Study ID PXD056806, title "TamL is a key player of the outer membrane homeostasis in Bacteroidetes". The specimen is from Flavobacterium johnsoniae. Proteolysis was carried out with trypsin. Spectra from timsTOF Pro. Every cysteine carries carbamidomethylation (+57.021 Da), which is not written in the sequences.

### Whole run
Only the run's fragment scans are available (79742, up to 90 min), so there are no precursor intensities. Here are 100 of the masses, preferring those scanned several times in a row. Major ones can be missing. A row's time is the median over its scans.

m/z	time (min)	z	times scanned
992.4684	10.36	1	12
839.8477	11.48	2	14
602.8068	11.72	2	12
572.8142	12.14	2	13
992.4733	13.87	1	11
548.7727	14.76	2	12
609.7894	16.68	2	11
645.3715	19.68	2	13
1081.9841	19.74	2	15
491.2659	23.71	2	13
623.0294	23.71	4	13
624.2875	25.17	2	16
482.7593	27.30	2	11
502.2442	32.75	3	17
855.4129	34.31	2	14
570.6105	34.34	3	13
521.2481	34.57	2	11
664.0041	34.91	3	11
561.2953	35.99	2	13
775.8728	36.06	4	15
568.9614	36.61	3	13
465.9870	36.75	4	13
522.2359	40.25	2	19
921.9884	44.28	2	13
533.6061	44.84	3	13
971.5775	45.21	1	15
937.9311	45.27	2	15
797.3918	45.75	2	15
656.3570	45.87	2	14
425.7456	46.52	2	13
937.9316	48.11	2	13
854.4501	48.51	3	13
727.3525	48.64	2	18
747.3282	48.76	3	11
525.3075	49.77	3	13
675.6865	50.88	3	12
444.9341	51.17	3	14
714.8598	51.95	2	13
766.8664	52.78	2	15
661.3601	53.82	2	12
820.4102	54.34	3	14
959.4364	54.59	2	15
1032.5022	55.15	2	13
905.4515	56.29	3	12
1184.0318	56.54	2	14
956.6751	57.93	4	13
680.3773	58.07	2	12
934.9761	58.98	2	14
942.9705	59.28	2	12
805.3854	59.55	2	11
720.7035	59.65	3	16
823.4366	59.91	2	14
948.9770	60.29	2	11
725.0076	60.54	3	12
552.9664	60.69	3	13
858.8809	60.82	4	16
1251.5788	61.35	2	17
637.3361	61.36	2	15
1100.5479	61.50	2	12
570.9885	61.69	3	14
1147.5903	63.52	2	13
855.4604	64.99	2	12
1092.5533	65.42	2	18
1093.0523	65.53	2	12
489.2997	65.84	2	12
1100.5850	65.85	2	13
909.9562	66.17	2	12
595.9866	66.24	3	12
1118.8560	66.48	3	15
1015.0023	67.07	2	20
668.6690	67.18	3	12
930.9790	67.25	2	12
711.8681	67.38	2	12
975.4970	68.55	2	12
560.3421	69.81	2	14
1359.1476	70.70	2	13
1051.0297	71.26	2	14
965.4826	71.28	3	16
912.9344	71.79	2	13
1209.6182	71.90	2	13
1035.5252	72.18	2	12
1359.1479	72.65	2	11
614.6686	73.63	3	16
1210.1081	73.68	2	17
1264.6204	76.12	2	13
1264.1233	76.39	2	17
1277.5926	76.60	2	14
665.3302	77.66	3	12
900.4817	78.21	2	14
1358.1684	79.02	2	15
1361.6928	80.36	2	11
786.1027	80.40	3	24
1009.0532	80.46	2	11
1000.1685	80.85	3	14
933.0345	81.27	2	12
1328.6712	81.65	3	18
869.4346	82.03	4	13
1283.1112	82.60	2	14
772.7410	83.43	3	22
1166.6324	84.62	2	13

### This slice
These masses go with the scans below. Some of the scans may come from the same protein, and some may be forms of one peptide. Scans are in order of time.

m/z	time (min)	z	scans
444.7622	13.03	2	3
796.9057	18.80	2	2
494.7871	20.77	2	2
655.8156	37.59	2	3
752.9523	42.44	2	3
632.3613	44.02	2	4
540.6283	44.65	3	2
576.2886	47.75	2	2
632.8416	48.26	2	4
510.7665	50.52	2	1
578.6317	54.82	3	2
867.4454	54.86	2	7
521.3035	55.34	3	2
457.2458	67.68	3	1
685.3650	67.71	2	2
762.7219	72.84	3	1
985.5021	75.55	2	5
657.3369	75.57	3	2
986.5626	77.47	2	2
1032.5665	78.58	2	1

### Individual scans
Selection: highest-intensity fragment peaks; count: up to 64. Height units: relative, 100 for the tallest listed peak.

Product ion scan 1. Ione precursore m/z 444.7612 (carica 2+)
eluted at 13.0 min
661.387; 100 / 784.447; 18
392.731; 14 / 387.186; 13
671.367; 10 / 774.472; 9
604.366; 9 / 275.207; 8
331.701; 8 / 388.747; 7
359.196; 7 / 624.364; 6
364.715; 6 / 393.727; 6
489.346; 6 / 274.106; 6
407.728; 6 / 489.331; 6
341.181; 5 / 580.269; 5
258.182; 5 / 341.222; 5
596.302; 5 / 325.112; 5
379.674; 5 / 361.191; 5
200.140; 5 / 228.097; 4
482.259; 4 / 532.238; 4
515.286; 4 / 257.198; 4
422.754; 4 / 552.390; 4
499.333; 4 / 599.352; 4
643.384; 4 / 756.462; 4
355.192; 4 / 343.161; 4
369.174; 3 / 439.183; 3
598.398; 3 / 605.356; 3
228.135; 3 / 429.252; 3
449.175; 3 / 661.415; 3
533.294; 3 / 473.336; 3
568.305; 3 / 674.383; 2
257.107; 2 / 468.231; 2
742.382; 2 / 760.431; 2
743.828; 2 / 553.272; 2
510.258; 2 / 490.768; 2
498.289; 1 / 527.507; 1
Assignments: y2 at 275.207, y4 at 489.346, y5 at 604.366, y6 at 661.387, y7 at 774.472, b2 at 228.135, y2-H2O at 257.198, y2-NH3 at 258.182, y6-H2O at 643.384, y7-H2O at 756.462, b6-H2O at 596.302, a2 at 200.140, int. IGDT at 387.186
Candidate: NIGDTLKK (confidence 98%)
Source protein: Putative N6-adenine-specific DNA methylase (SAMN05444388_105241, A0A1M7BIS7)

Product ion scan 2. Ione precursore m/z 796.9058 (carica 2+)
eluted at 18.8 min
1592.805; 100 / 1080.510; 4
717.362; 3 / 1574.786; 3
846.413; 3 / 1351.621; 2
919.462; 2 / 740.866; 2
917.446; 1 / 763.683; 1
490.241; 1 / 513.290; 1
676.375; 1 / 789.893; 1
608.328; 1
Assignments: y4 at 490.241, y6 at 717.362, y7 at 846.413, y8 at 917.446, y9 at 1080.510, y12 at 1351.621, b6 at 676.375, parent at 1592.805
Candidate: IKGDVYAEQVNNSR (confidence 90%)
Source protein: Efflux transporter, RND family, MFP subunit (Fjoh_3228, A5FEW7)

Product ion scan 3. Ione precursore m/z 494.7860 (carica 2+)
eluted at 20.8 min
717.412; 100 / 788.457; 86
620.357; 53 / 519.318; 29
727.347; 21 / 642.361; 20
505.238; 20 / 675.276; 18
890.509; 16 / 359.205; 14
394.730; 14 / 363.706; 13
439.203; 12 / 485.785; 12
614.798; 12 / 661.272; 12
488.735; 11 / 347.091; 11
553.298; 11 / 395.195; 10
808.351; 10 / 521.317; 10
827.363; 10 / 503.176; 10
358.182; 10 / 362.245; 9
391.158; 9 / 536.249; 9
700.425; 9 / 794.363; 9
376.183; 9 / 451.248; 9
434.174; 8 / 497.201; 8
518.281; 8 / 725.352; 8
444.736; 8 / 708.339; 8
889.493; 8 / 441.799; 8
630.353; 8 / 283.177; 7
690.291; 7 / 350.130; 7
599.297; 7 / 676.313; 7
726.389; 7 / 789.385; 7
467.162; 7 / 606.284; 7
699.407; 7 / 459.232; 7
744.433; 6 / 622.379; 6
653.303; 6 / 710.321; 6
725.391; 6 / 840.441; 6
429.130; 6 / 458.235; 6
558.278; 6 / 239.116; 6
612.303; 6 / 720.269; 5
Assignments: y5 at 519.318, y6 at 620.357, y7 at 717.412, y7(2+) at 359.205, y8 at 788.457, y8(2+) at 394.730, y9 at 889.493, y7-H2O at 699.407, b6-H2O at 553.298, parent-H2O(2+) at 485.785
Candidate: VTAPTTGTIK (confidence 99%)
Source protein: ABC transporter related (Fjoh_0325, A5FN59)

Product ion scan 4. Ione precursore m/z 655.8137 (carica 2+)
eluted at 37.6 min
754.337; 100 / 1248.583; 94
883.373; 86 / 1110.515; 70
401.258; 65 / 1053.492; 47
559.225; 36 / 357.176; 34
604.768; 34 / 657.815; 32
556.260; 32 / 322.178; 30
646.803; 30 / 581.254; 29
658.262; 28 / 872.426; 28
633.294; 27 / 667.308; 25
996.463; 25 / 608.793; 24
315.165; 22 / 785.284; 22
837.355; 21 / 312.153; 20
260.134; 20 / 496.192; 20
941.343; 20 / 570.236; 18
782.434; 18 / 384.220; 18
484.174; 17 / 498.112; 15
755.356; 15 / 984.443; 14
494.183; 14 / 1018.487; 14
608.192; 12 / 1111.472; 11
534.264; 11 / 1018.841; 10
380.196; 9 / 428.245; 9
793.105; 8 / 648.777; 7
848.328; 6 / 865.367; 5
Assignments: y5 at 667.308, y6 at 754.337, y7 at 883.373, y8 at 996.463, y9 at 1053.492, y10 at 1110.515, b4 at 315.165, b5 at 428.245, y4-H2O at 534.264, y7-H2O at 865.367, parent-H2O(2+) at 646.803, int. GGIE at 357.176
Candidate: TVGGIESDETFR (confidence 99%)
Source protein: SMI1 / KNR4 family (SUKH-1) (SAMN05444388_111125, A0A1M5THN7)

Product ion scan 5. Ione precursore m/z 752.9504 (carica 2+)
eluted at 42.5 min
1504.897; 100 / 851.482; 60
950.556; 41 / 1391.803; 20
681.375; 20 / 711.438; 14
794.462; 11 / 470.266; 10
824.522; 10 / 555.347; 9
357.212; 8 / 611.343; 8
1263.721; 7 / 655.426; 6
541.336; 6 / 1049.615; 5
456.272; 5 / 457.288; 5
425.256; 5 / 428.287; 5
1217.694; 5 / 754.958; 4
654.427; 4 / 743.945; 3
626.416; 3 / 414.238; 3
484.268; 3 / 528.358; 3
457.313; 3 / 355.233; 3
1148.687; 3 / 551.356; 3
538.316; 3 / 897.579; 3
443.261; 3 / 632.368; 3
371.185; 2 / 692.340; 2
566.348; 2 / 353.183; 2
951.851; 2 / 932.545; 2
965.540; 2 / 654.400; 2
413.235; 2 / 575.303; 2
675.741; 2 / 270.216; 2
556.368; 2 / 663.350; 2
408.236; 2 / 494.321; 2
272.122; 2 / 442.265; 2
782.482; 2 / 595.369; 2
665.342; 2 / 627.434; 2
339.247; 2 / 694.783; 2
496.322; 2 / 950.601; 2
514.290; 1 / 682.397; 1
Assignments: y3 at 425.256, y6 at 681.375, y7 at 794.462, y8 at 851.482, y9 at 950.556, y10 at 1049.615, y11 at 1148.687, y12 at 1263.721, y12(2+) at 632.368, y13 at 1391.803, b3 at 357.212, b5 at 555.347, b6 at 654.427, b7 at 711.438, b8 at 824.522, b12 at 1217.694, y3-NH3 at 408.236, b5-NH3 at 538.316, parent-H2O(2+) at 743.945, parent at 1504.897, int. VVVG at 355.233, int. DVVV at 413.235, int. KDVV at 442.265
Candidate: IKDVVVGIAGQHIR (confidence 99%)
Source protein: Cell division protein FtsA (ftsA, A5FIX0)

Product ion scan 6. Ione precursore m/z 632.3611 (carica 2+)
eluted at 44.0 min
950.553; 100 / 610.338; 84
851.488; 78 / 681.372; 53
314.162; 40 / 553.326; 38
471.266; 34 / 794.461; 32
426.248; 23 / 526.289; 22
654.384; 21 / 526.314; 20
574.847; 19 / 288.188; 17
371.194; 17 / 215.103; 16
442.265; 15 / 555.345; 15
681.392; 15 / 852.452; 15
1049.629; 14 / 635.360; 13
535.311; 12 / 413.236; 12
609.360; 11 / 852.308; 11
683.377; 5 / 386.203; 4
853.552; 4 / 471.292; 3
Against scan 5, the neutral mass is about 241.18 Da lighter. Shared peaks include that scan's y6, y7, y8, y9 and y10.
Assignments: y4 at 553.326, y5 at 610.338, y6 at 681.372, y7 at 794.461, y8 at 851.488, y8(2+) at 426.248, y9 at 950.553, y10 at 1049.629, y11(2+) at 574.847, b2 at 215.103, b4 at 413.236, b7 at 654.384, y4-H2O at 535.311
Candidate: DVVVGIAGQHIR (confidence 99%)
Source protein: Cell division protein FtsA (ftsA, A5FIX0)

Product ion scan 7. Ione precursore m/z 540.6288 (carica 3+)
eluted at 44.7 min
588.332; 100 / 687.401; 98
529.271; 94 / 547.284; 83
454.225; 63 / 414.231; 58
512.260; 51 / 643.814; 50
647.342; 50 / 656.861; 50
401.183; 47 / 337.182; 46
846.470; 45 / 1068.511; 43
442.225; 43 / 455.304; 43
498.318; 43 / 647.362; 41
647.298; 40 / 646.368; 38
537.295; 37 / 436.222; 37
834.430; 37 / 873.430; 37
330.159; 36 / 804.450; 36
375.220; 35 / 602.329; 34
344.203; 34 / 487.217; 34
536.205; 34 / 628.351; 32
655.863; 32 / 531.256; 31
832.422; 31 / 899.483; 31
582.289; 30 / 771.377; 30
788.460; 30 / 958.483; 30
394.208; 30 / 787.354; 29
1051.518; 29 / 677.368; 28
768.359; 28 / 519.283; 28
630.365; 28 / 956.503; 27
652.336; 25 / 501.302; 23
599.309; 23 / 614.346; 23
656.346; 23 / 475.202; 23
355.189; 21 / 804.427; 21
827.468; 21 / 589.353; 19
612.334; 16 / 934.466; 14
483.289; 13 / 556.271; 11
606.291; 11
Assignments: y3 at 375.220, y5 at 588.332, y6 at 687.401, y6(2+) at 344.203, y7 at 788.460, y10(2+) at 537.295, b5 at 547.284, b6 at 646.368, b8 at 832.422, y8-H2O at 827.468, y8-H2O(2+) at 414.231, y9-H2O at 956.503, y13-H2O(2+) at 655.863, y13-NH3(2+) at 656.346, b5-H2O at 529.271, b6-H2O at 628.351, a8 at 804.427, int. NVDI at 442.225
Candidate: KYPGTVEGTVNVDIK (confidence 90%)
Source protein: Efflux transporter, RND family, MFP subunit (Fjoh_3228, A5FEW7)

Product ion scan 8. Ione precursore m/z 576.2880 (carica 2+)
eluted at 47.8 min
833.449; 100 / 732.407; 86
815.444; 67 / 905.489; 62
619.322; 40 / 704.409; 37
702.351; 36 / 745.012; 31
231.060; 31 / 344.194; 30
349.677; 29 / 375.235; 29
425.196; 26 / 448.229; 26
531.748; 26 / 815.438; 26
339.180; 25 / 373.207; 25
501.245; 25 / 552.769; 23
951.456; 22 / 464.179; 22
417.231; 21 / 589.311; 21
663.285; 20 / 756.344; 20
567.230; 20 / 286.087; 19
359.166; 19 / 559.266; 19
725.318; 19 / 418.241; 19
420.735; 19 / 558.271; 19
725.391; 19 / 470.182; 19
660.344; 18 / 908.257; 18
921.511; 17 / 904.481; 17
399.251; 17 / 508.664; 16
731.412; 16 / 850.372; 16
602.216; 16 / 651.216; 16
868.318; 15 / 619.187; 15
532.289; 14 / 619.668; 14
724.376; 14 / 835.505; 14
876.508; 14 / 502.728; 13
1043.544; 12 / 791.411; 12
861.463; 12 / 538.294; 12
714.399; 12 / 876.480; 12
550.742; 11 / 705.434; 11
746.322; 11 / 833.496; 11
Assignments: y3 at 418.241, y5 at 619.322, y6 at 732.407, y6-H2O at 714.399
Candidate: MKCLNSDKR (confidence 35%)
Source protein: Beta-galactosidase (SAMN05444388_107173, A0A1M5QUD2), if the peptide is right

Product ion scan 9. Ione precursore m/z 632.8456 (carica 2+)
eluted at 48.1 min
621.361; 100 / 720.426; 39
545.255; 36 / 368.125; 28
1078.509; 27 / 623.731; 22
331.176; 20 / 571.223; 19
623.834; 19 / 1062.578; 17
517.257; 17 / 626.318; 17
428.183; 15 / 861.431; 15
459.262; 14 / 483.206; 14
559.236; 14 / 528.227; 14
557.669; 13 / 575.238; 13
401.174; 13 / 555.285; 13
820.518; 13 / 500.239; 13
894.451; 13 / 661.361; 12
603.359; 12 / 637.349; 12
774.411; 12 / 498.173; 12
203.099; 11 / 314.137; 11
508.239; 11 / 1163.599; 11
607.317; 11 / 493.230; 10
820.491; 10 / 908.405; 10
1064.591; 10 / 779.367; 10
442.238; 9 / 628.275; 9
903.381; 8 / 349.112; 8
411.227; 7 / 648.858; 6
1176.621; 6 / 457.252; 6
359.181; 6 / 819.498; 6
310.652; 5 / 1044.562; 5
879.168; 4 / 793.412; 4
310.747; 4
Assignments: y3 at 411.227, y5 at 621.361, y6 at 720.426, y7 at 819.498, y9 at 1062.578, b2 at 203.099, b5 at 545.255, y5-H2O at 603.359, y9-H2O at 1044.562, b3-H2O at 314.137, b4-H2O at 428.183, b5-NH3 at 528.227, b6-H2O at 626.318, a5 at 517.257, parent-H2O(2+) at 623.834
Candidate: TTENVVPLTYK (confidence 99%)
Source protein: Aldose 1-epimerase (Fjoh_3438, A5FEB3)

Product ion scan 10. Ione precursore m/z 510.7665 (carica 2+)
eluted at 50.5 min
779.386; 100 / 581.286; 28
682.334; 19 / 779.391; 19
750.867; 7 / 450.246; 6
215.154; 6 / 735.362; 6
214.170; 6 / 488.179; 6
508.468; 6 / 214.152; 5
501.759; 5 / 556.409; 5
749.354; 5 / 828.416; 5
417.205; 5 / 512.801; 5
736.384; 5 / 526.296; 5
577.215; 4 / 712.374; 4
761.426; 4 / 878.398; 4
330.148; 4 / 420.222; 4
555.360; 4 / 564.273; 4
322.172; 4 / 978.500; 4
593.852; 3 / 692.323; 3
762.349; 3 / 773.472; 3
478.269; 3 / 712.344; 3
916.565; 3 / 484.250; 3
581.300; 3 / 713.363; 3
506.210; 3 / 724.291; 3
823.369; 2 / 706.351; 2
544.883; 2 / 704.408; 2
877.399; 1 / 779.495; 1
Assignments: y3 at 450.246, y4 at 581.286, y5 at 682.334, y6 at 779.386, y6-NH3 at 762.349, b3-NH3 at 322.172, b7-H2O at 828.416, a2 at 214.152, parent-H2O(2+) at 501.759, int. PTM at 330.148
Candidate: QLPTMFQR (confidence 99%)
Source protein: Glycosyltransferase family 9 (Fjoh_1046, A5FL36)

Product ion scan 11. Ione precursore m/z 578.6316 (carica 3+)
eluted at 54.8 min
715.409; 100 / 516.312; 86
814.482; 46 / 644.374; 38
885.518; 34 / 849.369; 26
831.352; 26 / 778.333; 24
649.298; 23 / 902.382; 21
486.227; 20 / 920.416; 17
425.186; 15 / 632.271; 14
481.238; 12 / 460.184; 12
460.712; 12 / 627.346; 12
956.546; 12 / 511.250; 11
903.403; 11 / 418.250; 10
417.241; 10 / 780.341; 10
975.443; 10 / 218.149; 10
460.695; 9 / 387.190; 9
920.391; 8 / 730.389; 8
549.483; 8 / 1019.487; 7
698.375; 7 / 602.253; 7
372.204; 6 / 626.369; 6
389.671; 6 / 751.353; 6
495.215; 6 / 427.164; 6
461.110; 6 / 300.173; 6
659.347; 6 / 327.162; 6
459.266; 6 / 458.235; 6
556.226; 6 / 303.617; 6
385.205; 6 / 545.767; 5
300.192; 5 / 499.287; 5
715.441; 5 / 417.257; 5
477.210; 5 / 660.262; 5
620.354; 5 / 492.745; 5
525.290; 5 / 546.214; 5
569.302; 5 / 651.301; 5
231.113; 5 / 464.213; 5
Assignments: y2 at 218.149, y4 at 417.241, y5 at 516.312, y6 at 644.374, y7 at 715.409, y8 at 814.482, y9 at 885.518, y10 at 956.546, b5 at 486.227, b6 at 649.298, b7 at 778.333, b8 at 849.369, b9 at 920.416, b10 at 1019.487, y5-NH3 at 499.287, y6-NH3 at 627.346, y7-NH3 at 698.375, b6-NH3 at 632.271, b8-H2O at 831.352, a5 at 458.235, int. QANY at 477.210
Candidate: TAQANYEAAVAQVAQAK (confidence 99%)
Source protein: Efflux transporter, RND family, MFP subunit (Fjoh_3228, A5FEW7)

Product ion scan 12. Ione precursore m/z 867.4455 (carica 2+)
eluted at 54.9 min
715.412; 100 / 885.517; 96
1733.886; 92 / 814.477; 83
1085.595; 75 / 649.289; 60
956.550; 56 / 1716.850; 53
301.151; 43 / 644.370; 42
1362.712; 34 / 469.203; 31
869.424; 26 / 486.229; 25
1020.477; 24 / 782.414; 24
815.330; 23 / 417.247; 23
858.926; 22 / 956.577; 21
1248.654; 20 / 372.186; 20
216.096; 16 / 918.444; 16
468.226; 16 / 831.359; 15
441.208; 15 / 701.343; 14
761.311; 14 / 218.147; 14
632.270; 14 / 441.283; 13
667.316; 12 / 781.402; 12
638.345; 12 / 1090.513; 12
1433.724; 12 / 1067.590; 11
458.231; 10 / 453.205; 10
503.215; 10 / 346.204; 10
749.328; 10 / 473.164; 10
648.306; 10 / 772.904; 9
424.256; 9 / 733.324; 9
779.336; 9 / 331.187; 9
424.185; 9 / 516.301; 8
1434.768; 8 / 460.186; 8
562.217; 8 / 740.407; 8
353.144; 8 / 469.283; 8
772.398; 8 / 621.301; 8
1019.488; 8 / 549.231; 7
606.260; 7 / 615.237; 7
The same neutral mass as scan 11, in a different charge state and at about the same time. Shared peaks include that scan's b10, y2, y4, y6, y7, y8, y9 and y10.
Assignments: y2 at 218.147, y3 at 346.204, y4 at 417.247, y6 at 644.370, y7 at 715.412, y8 at 814.477, y9 at 885.517, y10 at 956.550, y11 at 1085.595, y12 at 1248.654, y13 at 1362.712, y14 at 1433.724, y15(2+) at 781.402, b3 at 301.151, b4 at 372.186, b5 at 486.229, b6 at 649.289, b10 at 1019.488, b11 at 1090.513, y11-H2O at 1067.590, y15-H2O(2+) at 772.398, b5-H2O at 468.226, b5-NH3 at 469.203, b6-NH3 at 632.270, b7-NH3 at 761.311, b8-H2O at 831.359, a5 at 458.231, a6 at 621.301, parent-NH3(2+) at 858.926, parent at 1733.886, y15-H2O(2+)+i at 772.904
Candidate: TAQANYEAAVAQVAQAK (confidence 99%)
Source protein: Efflux transporter, RND family, MFP subunit (Fjoh_3228, A5FEW7)

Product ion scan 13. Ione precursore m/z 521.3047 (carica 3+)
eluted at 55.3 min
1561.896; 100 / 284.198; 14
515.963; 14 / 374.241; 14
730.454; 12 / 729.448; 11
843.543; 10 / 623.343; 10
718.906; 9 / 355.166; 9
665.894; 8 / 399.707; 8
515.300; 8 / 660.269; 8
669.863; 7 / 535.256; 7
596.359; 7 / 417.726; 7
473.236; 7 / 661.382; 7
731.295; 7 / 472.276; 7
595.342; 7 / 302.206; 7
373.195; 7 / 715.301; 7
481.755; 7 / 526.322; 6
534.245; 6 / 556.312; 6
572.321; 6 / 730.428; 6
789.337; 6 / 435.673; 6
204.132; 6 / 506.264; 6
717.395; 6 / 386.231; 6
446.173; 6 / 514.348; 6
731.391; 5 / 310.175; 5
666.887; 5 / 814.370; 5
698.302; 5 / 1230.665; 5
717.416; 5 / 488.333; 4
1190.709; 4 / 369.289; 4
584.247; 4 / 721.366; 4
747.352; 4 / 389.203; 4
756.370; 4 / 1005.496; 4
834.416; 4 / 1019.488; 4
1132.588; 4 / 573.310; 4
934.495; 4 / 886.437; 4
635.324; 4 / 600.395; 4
Assignments: y2 at 204.132, y4 at 374.241, y7 at 729.448, y11 at 1190.709, y13(2+) at 717.395, b4 at 535.256, b8(2+) at 481.755, b11(2+) at 623.343, b3-NH3 at 355.166, b8-NH3(2+) at 473.236, parent-H2O(3+) at 515.300, parent at 1561.896
Candidate: KNEYGKLEILGIGK (confidence 99%)
Source protein: Cell division protein FtsA (ftsA, A5FIX0)

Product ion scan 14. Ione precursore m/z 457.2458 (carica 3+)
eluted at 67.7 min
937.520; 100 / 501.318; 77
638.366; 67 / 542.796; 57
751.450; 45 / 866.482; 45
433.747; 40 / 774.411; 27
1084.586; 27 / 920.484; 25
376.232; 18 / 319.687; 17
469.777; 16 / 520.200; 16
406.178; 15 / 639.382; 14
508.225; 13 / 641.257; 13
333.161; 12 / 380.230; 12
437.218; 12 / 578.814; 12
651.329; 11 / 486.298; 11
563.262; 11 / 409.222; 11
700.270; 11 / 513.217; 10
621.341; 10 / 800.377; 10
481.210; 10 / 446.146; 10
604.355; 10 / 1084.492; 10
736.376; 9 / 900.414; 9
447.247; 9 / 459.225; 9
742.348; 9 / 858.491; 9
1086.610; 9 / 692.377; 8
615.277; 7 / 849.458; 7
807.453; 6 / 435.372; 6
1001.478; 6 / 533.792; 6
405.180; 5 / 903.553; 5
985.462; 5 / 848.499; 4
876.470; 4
Assignments: y4 at 501.318, y5 at 638.366, y5(2+) at 319.687, y6 at 751.450, y6(2+) at 376.232, y7 at 866.482, y7(2+) at 433.747, y8 at 937.520, y9 at 1084.586, y9(2+) at 542.796, y5-NH3 at 621.341, y7-NH3 at 849.458, y8-NH3 at 920.484, y9-H2O(2+) at 533.792
Candidate: VDAFADLHNVLR (confidence 99%)
Source protein: Glycosyltransferase family 9 (Fjoh_1046, A5FL36)

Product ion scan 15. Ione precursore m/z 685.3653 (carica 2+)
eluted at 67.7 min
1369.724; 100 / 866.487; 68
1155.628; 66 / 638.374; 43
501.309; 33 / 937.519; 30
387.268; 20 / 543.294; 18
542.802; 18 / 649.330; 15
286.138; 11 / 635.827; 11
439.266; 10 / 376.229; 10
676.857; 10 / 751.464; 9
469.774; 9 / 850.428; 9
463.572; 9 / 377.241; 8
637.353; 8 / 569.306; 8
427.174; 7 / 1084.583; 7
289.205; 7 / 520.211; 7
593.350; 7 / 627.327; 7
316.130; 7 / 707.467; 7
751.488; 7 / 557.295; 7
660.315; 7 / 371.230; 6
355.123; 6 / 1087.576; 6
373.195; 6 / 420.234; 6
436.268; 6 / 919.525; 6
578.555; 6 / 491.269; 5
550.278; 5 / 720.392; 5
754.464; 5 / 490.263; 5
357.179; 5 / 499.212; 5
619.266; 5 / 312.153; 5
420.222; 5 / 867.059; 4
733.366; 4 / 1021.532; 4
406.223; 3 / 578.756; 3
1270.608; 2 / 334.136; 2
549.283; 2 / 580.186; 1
Same neutral mass as scan 14, in a different charge state and at about the same time. Shared peaks include that scan's y4, y5, y6, y6(2+), y7, y8, y9 and y9(2+).
Assignments: y3 at 387.268, y4 at 501.309, y5 at 638.374, y6 at 751.464, y6(2+) at 376.229, y7 at 866.487, y8 at 937.519, y9 at 1084.583, y9(2+) at 542.802, y10 at 1155.628, y11(2+) at 635.827, b3 at 286.138, b6 at 619.266, y8-H2O at 919.525, y10-H2O(2+) at 569.306, y11-NH3(2+) at 627.327, parent-NH3(2+) at 676.857, int. DAF at 334.136
Candidate: VDAFADLHNVLR (confidence 99%)
Source protein: Glycosyltransferase family 9 (Fjoh_1046, A5FL36)

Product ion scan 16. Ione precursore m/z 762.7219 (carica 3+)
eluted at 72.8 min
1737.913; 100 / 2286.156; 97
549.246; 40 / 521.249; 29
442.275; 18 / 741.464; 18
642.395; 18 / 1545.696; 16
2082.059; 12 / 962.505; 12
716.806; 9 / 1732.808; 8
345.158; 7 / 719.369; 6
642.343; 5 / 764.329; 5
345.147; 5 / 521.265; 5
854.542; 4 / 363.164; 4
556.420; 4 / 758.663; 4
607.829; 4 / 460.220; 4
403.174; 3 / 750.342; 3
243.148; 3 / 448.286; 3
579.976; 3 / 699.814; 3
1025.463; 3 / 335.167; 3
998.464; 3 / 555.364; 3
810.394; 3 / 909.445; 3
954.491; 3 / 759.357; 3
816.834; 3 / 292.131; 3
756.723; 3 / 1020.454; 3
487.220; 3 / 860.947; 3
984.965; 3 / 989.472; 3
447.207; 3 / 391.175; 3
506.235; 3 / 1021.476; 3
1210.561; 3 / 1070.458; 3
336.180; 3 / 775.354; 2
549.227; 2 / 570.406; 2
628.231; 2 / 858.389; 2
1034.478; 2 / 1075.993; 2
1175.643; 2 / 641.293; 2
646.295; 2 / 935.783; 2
Assignments: y4 at 442.275, y5 at 555.364, y6 at 642.395, y7 at 741.464, y8 at 854.542, y16 at 1737.913, y17(2+) at 962.505, y19 at 2082.059, b3 at 292.131, b4 at 363.164, b5 at 549.246, b6 at 646.295, b13(2+) at 716.806, b14 at 1545.696, y16-NH3(2+) at 860.947, b4-H2O at 345.158, a5 at 521.249, parent-H2O(3+) at 756.723, parent at 2286.156, int. PGENKD at 641.293
Candidate: FGSAWPGENKDNEIVSIPGLR (confidence 99%)
Source protein: Cell division protein FtsA (ftsA, A5FIX0)

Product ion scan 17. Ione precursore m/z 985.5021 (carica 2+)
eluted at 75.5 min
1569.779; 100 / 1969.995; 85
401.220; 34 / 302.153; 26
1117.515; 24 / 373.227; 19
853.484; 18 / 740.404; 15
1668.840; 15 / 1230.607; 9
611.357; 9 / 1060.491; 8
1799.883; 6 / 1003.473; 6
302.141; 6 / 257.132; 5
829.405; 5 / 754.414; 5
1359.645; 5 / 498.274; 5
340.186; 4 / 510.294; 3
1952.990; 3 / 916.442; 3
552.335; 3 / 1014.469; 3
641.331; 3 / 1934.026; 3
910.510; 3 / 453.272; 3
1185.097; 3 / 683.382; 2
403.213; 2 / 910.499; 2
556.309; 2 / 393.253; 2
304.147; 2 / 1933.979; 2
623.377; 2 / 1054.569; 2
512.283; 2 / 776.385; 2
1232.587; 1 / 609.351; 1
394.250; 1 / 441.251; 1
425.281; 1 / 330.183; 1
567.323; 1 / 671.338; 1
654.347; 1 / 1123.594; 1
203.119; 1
Assignments: y3 at 393.253, y4 at 556.309, y5 at 671.338, y7 at 829.405, y8 at 916.442, y9 at 1003.473, y10 at 1060.491, y11 at 1117.515, y12 at 1230.607, y13 at 1359.645, y15 at 1569.779, y16 at 1668.840, y17 at 1799.883, b3 at 302.153, b4 at 401.220, b5 at 498.274, b6 at 611.357, b7 at 740.404, b8 at 853.484, b9 at 910.510, b11 at 1054.569, y15-H2O(2+) at 776.385, b12-H2O at 1123.594, a4 at 373.227, parent at 1969.995, int. PIE at 340.186, int. MVPI at 441.251, int. PIEI at 453.272, int. PIEIG at 510.294
Candidate: VAMVPIEIGGSSGTDYFVK (confidence 99%)
Source protein: Efflux transporter, RND family, MFP subunit (Fjoh_3228, A5FEW7)

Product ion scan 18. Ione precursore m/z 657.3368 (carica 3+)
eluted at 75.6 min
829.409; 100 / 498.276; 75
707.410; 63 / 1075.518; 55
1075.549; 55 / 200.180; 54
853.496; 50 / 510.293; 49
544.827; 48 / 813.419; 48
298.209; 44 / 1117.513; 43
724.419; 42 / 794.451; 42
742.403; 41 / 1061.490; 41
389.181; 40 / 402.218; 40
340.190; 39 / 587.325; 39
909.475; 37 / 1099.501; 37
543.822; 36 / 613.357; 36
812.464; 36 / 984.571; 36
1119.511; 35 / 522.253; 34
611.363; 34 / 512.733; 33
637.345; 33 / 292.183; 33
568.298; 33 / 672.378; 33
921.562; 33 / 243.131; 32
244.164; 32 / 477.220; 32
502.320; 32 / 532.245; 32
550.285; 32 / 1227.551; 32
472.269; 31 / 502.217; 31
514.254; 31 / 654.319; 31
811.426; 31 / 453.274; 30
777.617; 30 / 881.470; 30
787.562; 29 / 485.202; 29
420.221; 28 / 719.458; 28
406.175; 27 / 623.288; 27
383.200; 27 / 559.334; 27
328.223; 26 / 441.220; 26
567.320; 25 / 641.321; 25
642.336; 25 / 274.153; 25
Same neutral mass as scan 17, in a different charge state and at about the same time. Shared peaks include that scan's b5, b6, b8, y7 and y11.
Assignments: y7 at 829.409, y11 at 1117.513, b5 at 498.276, b6 at 611.363, b8 at 853.496, y5-NH3 at 654.319, y11-H2O at 1099.501, a3 at 274.153
Candidate: VAMVPIEIGGSSGTDYFVK (confidence 60%)
Source protein: Efflux transporter, RND family, MFP subunit (Fjoh_3228, A5FEW7), if the peptide is right

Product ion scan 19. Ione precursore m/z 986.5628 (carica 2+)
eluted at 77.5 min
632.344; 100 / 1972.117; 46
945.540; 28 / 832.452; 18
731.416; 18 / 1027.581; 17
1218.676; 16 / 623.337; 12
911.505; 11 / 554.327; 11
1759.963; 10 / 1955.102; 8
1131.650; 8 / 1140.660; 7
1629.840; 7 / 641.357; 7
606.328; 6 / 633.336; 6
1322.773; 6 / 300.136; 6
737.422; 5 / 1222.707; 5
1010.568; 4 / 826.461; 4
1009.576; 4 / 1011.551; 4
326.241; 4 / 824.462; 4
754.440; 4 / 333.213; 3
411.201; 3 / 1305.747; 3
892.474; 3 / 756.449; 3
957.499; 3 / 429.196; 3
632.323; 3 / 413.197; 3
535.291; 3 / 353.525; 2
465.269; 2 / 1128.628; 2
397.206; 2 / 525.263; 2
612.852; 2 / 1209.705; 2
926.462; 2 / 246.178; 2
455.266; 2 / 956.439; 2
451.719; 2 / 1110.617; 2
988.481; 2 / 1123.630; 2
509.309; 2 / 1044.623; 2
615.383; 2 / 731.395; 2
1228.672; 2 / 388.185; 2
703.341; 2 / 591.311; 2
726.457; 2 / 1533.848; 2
Assignments: y2 at 246.178, y3 at 333.213, y5 at 535.291, y6 at 632.344, y7 at 731.416, y8 at 832.452, y9 at 945.540, y10 at 1044.623, y11 at 1131.650, y12 at 1218.676, y17 at 1759.963, b3 at 326.241, b5 at 554.327, b6 at 641.357, b7 at 754.440, b10 at 1027.581, b11 at 1140.660, y16-NH3 at 1629.840, b7-NH3 at 737.422, b8-NH3 at 824.462, b10-H2O at 1009.576, b10-NH3 at 1010.568, b11-NH3 at 1123.630, b13-H2O at 1322.773, parent at 1972.117, int. PMA at 300.136
Candidate: VILNNSLSSVITVPMASVK (confidence 99%)
Source protein: Efflux transporter, RND family, MFP subunit (Fjoh_3228, A5FEW7)

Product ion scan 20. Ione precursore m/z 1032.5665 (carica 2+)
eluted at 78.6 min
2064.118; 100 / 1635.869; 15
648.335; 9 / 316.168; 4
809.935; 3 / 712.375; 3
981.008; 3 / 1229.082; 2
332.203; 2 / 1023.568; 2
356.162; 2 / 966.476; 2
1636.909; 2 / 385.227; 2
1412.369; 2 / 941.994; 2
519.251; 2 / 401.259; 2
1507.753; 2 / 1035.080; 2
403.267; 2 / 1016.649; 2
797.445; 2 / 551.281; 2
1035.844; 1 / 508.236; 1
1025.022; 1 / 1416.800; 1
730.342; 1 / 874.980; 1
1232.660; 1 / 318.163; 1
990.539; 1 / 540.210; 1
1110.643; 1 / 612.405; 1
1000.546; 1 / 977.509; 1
Assignments: y4 at 551.281, y5 at 648.335, y14 at 1635.869, y15(2+) at 874.980, b3 at 316.168, b7 at 712.375, b13 at 1416.800, y14-NH3(2+) at 809.935, parent-H2O(2+) at 1023.568, parent at 2064.118
Candidate: LAMLPGEEIIHVLPQEFK (confidence 90%)
Source protein: Cell division protein FtsA (ftsA, A5FIX0)

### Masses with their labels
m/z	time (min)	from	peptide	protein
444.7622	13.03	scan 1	NIGDTLKK	Putative N6-adenine-specific DNA methylase (A0A1M7BIS7)
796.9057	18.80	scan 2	IKGDVYAEQVNNSR	Efflux transporter, RND family, MFP subunit (A5FEW7)
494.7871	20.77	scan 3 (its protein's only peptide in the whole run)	VTAPTTGTIK	ABC transporter related (A5FN59) (rests on one peptide)
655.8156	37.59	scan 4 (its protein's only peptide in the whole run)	TVGGIESDETFR	SMI1 / KNR4 family (SUKH-1) (A0A1M5THN7) (rests on one peptide)
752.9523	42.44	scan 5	IKDVVVGIAGQHIR	ftsA
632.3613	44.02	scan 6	DVVVGIAGQHIR	ftsA
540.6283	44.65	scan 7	KYPGTVEGTVNVDIK	Efflux transporter, RND family, MFP subunit (A5FEW7)
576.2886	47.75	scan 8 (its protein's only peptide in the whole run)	MKCLNSDKR (only a guess)	Beta-galactosidase (A0A1M5QUD2), if the peptide is right (rests on one peptide)
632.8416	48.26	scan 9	TTENVVPLTYK	Aldose 1-epimerase (A5FEB3)
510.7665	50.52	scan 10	QLPTMFQR	Glycosyltransferase family 9 (A5FL36)
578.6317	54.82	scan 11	TAQANYEAAVAQVAQAK	Efflux transporter, RND family, MFP subunit (A5FEW7)
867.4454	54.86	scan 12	TAQANYEAAVAQVAQAK	Efflux transporter, RND family, MFP subunit (A5FEW7)
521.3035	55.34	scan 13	KNEYGKLEILGIGK	ftsA
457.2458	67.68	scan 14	VDAFADLHNVLR	Glycosyltransferase family 9 (A5FL36)
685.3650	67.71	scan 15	VDAFADLHNVLR	Glycosyltransferase family 9 (A5FL36)
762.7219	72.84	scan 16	FGSAWPGENKDNEIVSIPGLR	ftsA
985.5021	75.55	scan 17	VAMVPIEIGGSSGTDYFVK	Efflux transporter, RND family, MFP subunit (A5FEW7)
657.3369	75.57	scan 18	VAMVPIEIGGSSGTDYFVK (uncertain)	Efflux transporter, RND family, MFP subunit (A5FEW7), if the peptide is right
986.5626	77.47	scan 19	VILNNSLSSVITVPMASVK	Efflux transporter, RND family, MFP subunit (A5FEW7)
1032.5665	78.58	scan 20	LAMLPGEEIIHVLPQEFK	ftsA

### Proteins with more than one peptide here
- Scans 2, 7, 11, 12, 17 and 19: 5 peptides of Efflux transporter, RND family, MFP subunit (Fjoh_3228, A5FEW7). These scans cover residues 59-73, 100-113, 149-165, 291-309 and 326-344 of its 378 residues. Scan 18 may belong here too.
- Scans 5, 6, 13, 16 and 20: 5 peptides of Cell division protein FtsA (ftsA, A5FIX0). These scans cover residues 24-37, 73-86, 118-135 and 260-280 of its 470 residues.
- Scans 10, 14 and 15: 2 peptides of Glycosyltransferase family 9 (Fjoh_1046, A5FL36). These scans cover residues 75-86 and 124-131 of its 335 residues.